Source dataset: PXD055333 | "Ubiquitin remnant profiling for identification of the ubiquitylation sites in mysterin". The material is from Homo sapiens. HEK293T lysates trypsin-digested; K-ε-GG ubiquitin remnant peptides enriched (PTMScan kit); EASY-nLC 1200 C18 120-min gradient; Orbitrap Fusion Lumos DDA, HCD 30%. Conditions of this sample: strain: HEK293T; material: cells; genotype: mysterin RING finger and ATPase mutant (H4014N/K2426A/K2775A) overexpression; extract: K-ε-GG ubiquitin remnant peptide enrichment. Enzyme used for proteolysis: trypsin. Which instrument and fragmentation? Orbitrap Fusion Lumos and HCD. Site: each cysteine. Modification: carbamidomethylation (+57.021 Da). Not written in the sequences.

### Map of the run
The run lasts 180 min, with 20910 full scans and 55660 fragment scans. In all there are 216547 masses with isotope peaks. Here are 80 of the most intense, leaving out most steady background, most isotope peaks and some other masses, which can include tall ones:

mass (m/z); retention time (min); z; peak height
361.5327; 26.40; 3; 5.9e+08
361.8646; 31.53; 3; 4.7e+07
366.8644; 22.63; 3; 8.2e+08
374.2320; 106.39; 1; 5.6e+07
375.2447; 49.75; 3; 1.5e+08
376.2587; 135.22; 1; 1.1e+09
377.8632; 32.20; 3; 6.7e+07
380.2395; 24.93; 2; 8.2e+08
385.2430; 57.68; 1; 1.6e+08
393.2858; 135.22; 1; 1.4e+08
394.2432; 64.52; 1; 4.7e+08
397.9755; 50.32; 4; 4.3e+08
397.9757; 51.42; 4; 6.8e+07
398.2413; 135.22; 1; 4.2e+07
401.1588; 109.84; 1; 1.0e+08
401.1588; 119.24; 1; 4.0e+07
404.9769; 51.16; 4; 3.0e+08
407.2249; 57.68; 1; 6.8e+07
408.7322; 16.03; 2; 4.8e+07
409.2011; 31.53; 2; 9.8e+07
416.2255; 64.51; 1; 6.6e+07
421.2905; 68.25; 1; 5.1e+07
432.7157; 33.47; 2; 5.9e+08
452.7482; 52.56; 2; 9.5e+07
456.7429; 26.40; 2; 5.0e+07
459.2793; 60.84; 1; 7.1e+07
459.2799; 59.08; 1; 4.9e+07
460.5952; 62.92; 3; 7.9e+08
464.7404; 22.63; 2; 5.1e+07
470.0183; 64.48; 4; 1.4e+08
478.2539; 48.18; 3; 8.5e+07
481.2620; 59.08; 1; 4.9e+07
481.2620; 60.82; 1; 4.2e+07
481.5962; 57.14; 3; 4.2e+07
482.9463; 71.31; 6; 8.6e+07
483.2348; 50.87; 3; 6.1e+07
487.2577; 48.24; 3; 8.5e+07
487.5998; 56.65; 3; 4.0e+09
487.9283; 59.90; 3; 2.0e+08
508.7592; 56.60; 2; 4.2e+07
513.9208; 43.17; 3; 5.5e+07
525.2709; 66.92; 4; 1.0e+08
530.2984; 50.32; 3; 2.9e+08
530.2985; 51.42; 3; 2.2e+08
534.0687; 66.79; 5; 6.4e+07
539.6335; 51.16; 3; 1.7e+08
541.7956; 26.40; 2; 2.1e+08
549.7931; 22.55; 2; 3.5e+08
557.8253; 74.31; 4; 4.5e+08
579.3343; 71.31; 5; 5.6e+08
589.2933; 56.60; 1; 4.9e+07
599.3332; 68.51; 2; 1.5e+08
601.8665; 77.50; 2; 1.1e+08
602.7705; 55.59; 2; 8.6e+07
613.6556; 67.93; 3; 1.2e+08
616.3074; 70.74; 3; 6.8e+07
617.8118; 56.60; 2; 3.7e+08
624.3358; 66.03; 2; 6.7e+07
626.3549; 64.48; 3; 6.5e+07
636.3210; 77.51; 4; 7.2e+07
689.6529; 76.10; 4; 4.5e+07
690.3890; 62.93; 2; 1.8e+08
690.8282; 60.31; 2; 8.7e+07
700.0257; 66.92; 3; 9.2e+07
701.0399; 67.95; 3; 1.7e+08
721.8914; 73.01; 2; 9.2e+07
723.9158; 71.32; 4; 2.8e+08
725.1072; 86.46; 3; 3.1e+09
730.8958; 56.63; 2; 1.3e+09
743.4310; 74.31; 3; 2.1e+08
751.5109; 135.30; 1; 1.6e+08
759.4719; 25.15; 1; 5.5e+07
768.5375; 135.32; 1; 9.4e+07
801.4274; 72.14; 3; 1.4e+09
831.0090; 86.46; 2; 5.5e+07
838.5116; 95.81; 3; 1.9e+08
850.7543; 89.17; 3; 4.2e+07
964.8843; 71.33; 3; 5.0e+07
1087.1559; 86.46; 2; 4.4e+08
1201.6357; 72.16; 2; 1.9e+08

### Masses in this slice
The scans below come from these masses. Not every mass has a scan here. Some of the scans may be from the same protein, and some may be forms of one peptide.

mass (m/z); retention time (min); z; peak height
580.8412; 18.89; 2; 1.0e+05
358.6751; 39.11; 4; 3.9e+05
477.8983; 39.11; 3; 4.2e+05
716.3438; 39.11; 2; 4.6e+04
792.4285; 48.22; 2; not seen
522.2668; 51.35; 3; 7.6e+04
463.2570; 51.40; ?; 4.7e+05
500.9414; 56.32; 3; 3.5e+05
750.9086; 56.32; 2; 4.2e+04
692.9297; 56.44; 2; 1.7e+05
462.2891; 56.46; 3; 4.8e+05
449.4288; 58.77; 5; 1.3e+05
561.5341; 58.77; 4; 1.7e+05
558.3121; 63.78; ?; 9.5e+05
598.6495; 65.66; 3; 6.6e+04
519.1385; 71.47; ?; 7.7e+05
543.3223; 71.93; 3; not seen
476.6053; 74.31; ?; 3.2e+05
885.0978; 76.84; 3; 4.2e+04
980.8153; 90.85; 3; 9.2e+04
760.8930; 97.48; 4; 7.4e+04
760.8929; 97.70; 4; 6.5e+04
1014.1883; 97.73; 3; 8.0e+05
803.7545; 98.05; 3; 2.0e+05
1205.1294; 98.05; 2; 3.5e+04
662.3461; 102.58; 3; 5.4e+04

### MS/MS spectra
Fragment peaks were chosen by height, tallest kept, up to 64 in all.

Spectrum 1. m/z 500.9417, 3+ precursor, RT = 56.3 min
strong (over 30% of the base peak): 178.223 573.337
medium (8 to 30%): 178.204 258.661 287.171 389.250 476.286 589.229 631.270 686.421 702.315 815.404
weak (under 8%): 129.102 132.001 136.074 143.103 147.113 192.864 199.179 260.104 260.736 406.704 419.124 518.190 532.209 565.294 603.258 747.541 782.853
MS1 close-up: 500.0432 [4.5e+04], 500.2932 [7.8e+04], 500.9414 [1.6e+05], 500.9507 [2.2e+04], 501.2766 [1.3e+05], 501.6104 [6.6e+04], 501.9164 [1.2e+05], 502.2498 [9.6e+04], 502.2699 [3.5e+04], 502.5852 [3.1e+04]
Peak identities: 147.11: y1 +K, 389.25: y2 +K(+114.04), 476.29: y3 +S, 573.34: y4 +P, 287.17: y4++, 686.42: y5 +I, 260.10: b2 +VC, 518.19: b4 +EE, 631.27: b5 +I, 702.32: b6 +A, 815.40: b7 +I, 129.10: y1-H2O, 419.12: int CEE, 532.21: int CEEI
Suggested sequence: VCEEIAIIPSK(+114.04)K
ID confidence: secure

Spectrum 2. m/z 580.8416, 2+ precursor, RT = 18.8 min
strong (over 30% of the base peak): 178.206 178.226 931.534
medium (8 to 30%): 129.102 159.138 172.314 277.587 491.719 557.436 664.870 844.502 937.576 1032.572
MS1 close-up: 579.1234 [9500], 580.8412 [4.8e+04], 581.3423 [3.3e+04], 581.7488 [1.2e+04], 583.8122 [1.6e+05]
Peak identities: 844.50: y6, 931.53: y7 +S, 1032.57: y8 +T
Suggested sequence: KTSTVLK(+114.04)NR
ID confidence: probable

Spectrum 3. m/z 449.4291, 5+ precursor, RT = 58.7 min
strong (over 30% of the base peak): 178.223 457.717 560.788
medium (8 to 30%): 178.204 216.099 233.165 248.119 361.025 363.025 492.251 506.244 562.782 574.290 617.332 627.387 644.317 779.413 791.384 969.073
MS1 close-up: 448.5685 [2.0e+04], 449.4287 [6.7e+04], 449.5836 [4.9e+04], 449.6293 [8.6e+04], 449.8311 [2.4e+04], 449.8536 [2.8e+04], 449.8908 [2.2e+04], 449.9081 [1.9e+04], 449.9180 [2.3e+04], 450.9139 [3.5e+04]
Peak identities: 644.32: y6, 791.38: y7 +F, 574.29: b4, 457.72: b7++ +PQD, 506.24: b8++ +P, 562.78: b9++ +L
Suggested sequence: HK(+114.04)GHPQDPLLSQFSAMAHK
ID confidence: probable

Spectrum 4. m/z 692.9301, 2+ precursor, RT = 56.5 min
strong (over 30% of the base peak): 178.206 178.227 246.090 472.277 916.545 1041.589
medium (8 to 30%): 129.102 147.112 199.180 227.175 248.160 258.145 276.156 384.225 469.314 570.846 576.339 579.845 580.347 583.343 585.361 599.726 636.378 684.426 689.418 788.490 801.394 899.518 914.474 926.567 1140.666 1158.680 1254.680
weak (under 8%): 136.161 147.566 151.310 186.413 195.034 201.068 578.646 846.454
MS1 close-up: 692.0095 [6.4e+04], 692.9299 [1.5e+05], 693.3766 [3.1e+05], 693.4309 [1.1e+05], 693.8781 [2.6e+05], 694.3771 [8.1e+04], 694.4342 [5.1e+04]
Peak identities: 147.11: y1 +K, 248.16: y2 +T, 576.34: y5 +SLQ, 689.42: y6 +I, 788.49: y7 +V, 916.55: y8 +Q, 1158.68: y9 +K(+114.04), 579.85: y9++, 227.18: b2 +IL, 469.31: b3 +K(+114.04), 129.10: y1-H2O, 472.28: y4-NH3, 899.52: y8-NH3, 1140.67: y9-H2O, 580.35: b4-NH3, 199.18: a2
Suggested sequence: ILK(+114.04)QVISLQTK
ID confidence: secure

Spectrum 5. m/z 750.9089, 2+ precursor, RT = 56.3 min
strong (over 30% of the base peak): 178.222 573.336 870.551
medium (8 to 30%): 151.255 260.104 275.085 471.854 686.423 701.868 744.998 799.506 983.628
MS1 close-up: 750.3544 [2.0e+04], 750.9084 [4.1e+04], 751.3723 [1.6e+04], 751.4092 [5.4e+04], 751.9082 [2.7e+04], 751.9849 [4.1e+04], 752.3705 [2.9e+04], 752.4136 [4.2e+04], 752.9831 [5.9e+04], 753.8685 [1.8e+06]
The same neutral mass as scan 1, at another charge and at about the same time. Shared peaks include that scan's b2, y4 and y5.
Peak identities: 573.34: y4, 686.42: y5 +I, 799.51: y6 +I, 870.55: y7 +A, 983.63: y8 +I, 260.10: b2 +VC
Suggested sequence: VCEEIAIIPSK(+114.04)K
ID confidence: probable
Runners-up: VCEEIAIIPSKK(+114.04), outside chance
Positional isomers that this scan does not fully resolve.

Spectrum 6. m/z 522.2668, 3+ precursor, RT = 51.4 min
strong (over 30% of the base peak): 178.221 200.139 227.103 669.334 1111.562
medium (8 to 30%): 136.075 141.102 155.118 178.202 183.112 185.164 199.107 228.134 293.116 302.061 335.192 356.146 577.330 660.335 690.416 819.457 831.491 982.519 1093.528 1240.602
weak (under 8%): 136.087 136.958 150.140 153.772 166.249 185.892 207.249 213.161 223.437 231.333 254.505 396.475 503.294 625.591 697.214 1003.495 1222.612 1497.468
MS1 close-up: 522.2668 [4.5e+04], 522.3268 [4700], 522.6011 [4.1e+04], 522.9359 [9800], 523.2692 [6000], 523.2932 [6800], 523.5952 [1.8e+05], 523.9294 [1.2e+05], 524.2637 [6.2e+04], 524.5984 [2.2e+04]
Peak identities: 335.19: y3 +STK, 577.33: y4 +K(+114.04), 690.42: y5 +L, 819.46: y6 +E, 982.52: y7 +Y, 1111.56: y8 +E, 1240.60: y9 +E, 669.33: y10++ +P, 228.13: b2 +NL, 200.14: a2, 199.11: int PE-CO, 227.10: int PE, 293.12: int EY, 356.15: int PEE, 136.08: imm(Y)
Suggested sequence: NLPEEYELK(+114.04)STK
ID confidence: probable
Runners-up: NLPEEYELKSTK(+114.04), outside chance
Positional isomers that this scan does not fully resolve.

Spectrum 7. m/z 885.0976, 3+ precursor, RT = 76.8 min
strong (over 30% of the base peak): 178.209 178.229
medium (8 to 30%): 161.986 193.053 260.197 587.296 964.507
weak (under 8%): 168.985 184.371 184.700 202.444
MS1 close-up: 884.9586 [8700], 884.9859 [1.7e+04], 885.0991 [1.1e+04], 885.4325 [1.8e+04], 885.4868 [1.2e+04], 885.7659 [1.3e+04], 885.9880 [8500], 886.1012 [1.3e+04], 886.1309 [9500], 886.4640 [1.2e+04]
Peak identities: 587.30: y5, 964.51: b7
Suggested sequence: TK(+114.04)FICVTPTTCSNTIDLPMSPR
ID confidence: uncertain

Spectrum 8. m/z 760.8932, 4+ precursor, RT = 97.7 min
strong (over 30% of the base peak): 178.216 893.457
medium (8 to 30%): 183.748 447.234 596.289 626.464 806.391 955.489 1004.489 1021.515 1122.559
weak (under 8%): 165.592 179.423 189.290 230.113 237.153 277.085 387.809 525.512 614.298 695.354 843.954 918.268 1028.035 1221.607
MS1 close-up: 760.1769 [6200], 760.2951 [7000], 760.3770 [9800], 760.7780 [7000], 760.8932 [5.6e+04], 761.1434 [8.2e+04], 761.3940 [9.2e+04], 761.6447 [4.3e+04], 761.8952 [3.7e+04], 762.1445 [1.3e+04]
Peak identities: 596.29: y5, 695.35: y6 +V, 893.46: y8 +PT, 447.23: y8++, 1021.52: y9 +Q, 1122.56: y10 +T, 1221.61: y11 +V, 277.09: b2 +EM(+15.99), 1004.49: y9-NH3, 614.30: b4-H2O, 955.49: b7-H2O, 230.11: int TQ
Suggested sequence: EM(+15.99)LK(+114.04)LLDFGSLSNLQVTQPTVGMNFK
ID confidence: probable

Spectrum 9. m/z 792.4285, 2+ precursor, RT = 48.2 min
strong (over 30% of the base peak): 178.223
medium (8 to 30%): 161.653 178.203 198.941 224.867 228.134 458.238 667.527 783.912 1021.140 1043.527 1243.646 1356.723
Peak identities: 458.24: y4, 1043.53: y8, 1243.65: y10 +SL, 1356.72: y11 +I, 228.13: b2 +QV, 783.91: parent-NH3++
Suggested sequence: QVISLQTK(+114.04)NPEGR
ID confidence: probable

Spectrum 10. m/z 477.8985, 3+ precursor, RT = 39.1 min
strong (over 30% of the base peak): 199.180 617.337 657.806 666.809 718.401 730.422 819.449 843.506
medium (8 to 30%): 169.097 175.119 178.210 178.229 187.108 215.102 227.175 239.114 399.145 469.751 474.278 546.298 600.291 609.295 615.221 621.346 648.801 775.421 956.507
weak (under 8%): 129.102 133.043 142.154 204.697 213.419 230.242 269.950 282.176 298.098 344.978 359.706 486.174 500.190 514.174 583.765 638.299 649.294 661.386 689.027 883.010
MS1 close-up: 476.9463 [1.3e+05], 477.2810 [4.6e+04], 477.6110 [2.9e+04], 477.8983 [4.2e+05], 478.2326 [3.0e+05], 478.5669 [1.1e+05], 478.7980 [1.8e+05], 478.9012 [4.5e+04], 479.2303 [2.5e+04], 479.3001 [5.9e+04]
Peak identities: 175.12: y1 +R, 474.28: y3 +GK(+114.04), 621.35: y4 +F, 718.40: y5 +P, 359.71: y5++, 819.45: y6 +T, 956.51: y7 +H, 609.30: y9++ +TC, 666.81: y10++ +D, 215.10: b2 +VD, 469.75: y7-H2O++, 600.29: y9-H2O++, 657.81: y10-H2O++, 187.11: a2, 239.11: int HT, 298.10: int CH, 399.15: int TCH, 500.19: int TCHT, 514.17: int DTCH, 133.04: imm(C(cam))
Suggested sequence: VDTCHTPFGK(+114.04)R
ID confidence: secure

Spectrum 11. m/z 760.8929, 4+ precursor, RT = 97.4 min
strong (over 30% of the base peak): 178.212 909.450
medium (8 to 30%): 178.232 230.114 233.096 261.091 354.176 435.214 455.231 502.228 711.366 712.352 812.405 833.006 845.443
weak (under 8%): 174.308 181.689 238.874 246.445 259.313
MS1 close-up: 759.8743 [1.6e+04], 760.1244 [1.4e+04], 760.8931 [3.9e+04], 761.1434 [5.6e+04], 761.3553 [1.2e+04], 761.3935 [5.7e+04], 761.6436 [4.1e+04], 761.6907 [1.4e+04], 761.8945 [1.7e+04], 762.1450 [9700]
Peak identities: 812.41: y7, 909.45: y8 +P, 455.23: y8++, 261.09: b2 +EM, 233.10: a2
Suggested sequence: EMLK(+114.04)LLDFGSLSNLQVTQPTVGM(+15.99)NFK
ID confidence: uncertain

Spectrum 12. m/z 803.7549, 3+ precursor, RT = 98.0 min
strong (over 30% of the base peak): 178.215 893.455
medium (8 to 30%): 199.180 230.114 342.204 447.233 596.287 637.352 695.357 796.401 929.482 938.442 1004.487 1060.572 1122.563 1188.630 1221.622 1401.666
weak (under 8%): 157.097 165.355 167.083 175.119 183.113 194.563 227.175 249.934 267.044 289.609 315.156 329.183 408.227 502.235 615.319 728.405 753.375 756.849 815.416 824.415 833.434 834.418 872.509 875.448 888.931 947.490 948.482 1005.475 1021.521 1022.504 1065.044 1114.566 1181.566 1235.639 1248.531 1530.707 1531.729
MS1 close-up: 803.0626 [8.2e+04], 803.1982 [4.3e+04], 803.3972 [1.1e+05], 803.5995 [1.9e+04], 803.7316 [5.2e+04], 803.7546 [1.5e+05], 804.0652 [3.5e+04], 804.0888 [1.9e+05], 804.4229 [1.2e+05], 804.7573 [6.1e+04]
Against scan 8, the neutral mass is about 631.30 Da lighter. The peaks in common include that scan's y5, y6, y8, y8++, y9, y10 and y11.
Peak identities: 408.23: y3 +NFK, 596.29: y5 +GM, 695.36: y6 +V, 796.40: y7 +T, 893.46: y8 +P, 447.23: y8++, 1021.52: y9 +Q, 1122.56: y10 +T, 1221.62: y11 +V, 227.18: b2 +LL, 342.20: b3 +D, 833.43: b8, 947.49: b9 +N, 1060.57: b10 +L, 1188.63: b11 +Q, 875.45: y8-H2O, 1004.49: y9-NH3, 615.32: b6-H2O, 728.41: b7-H2O, 815.42: b8-H2O, 929.48: b9-H2O, 199.18: a2, 157.10: int VG, 230.11: int TQ, 329.18: int QVT
Suggested sequence: LLDFGSLSNLQVTQPTVGMNFK
ID confidence: secure

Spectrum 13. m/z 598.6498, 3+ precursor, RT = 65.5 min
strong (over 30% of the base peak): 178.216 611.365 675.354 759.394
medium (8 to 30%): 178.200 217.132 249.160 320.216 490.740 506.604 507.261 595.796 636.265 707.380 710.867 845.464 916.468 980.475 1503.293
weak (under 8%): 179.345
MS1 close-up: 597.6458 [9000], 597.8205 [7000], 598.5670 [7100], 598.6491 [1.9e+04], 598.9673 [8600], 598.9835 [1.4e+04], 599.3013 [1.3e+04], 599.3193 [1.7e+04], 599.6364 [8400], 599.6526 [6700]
Peak identities: 611.37: y4, 845.46: y6 +PH, 675.35: y10++, 710.87: y11++ +A, 759.39: y12++ +P, 249.16: a2
Suggested sequence: YLPALDEFPHPPK(+114.04)R
ID confidence: probable

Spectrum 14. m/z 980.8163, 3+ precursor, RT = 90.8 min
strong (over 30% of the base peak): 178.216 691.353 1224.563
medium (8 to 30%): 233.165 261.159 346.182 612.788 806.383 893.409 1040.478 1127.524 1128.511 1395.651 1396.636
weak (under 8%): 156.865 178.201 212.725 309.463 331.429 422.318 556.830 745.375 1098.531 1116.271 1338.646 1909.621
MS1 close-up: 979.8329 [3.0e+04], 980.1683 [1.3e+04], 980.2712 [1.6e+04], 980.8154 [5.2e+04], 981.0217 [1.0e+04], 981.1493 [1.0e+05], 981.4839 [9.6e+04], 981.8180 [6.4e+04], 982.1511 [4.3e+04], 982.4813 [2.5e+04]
Peak identities: 346.18: y4, 691.35: y7 +PFT, 806.38: y8 +D, 893.41: y9 +S, 1040.48: y10 +F, 1127.52: y11 +S, 1224.56: y12 +P, 612.79: y12++, 1395.65: y14 +GN, 261.16: b2 +FI, 233.17: a2
Suggested sequence: FIIDNTK(+114.04)GQMLGLGNPSFSDPFTGGGR
ID confidence: probable

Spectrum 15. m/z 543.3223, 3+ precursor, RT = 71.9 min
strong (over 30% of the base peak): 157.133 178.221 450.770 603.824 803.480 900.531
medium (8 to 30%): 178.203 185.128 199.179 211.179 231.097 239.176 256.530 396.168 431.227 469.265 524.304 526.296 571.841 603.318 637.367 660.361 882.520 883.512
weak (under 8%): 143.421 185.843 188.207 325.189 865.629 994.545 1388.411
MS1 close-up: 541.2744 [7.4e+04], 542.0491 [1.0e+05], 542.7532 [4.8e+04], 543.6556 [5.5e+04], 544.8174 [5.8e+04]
Peak identities: 803.48: y7, 900.53: y8 +P, 450.77: y8++, 571.84: y9++ +K(+114.04), 185.13: b2 +AI, 882.52: y8-H2O, 883.51: y8-NH3, 157.13: a2, 431.23: int STK(+114.04)
Suggested sequence: AILSTK(+114.04)PPGTFLLR
ID confidence: probable

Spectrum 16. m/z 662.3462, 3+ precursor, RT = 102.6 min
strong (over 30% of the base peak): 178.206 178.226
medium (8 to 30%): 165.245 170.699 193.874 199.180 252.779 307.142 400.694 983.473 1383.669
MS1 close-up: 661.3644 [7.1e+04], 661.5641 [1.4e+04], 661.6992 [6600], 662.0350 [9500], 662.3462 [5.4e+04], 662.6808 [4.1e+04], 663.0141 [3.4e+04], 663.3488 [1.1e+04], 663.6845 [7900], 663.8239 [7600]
Peak identities: 307.14: y2 +CK, 983.47: y7, 1383.67: y11, 199.18: a2
Suggested sequence: IIDFLSALEGFK(+114.04)VMCK
ID confidence: uncertain

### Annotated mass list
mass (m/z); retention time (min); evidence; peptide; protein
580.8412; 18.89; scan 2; KTSTVLK(+114.04)NR; GEMIN4
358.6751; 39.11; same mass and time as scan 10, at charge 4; VDTCHTPFGK(+114.04)R; MSH6
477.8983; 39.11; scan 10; VDTCHTPFGK(+114.04)R; MSH6
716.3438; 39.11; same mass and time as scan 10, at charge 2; VDTCHTPFGK(+114.04)R; MSH6
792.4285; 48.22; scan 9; QVISLQTK(+114.04)NPEGR; MSH6
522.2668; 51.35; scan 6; NLPEEYELK(+114.04)STK (site uncertain); MSH6
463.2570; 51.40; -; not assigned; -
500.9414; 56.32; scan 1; VCEEIAIIPSK(+114.04)K; RPS17
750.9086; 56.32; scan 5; VCEEIAIIPSK(+114.04)K (site uncertain); RPS17
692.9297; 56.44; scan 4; ILK(+114.04)QVISLQTK; MSH6
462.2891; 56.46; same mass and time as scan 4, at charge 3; ILK(+114.04)QVISLQTK; MSH6
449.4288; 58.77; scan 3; HK(+114.04)GHPQDPLLSQFSAMAHK; GEMIN4
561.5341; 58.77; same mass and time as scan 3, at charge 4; HK(+114.04)GHPQDPLLSQFSAMAHK; GEMIN4
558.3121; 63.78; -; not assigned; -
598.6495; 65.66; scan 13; YLPALDEFPHPPK(+114.04)R; GEMIN4
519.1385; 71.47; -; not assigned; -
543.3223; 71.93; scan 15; AILSTK(+114.04)PPGTFLLR; STAT3
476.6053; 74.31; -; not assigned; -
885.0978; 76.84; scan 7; TK(+114.04)FICVTPTTCSNTIDLPMSPR (uncertain); STAT3, if the peptide is right
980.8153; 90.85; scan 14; FIIDNTK(+114.04)GQMLGLGNPSFSDPFTGGGR; PLAA
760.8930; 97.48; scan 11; EMLK(+114.04)LLDFGSLSNLQVTQPTVGM(+15.99)NFK (uncertain); RPS17, if the peptide is right
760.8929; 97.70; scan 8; EM(+15.99)LK(+114.04)LLDFGSLSNLQVTQPTVGMNFK; RPS17
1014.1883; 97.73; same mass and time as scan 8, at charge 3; EM(+15.99)LK(+114.04)LLDFGSLSNLQVTQPTVGMNFK; RPS17
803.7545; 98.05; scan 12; LLDFGSLSNLQVTQPTVGMNFK; RPS17
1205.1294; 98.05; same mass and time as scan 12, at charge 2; LLDFGSLSNLQVTQPTVGMNFK; RPS17
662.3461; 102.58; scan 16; IIDFLSALEGFK(+114.04)VMCK (uncertain); MSH6, if the peptide is right

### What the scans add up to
- Scans 1, 5, 8 and 12: 3 peptides of Small ribosomal subunit protein eS17 (RPS17, P08708). These scans cover residues 34-45 and 104-129 of its 135 residues. Scan 11 may belong here too.
- Scans 2, 3 and 13: 3 peptides of Gem-associated protein 4 (GEMIN4, P57678). These scans cover residues 170-202 and 389-397 of its 1058 residues.
- Scans 4, 6, 9 and 10: 4 peptides of DNA mismatch repair protein Msh6 (MSH6, P52701). These scans cover residues 762-772, 886-901 and 989-1000 of its 1360 residues. Scan 16 may belong here too.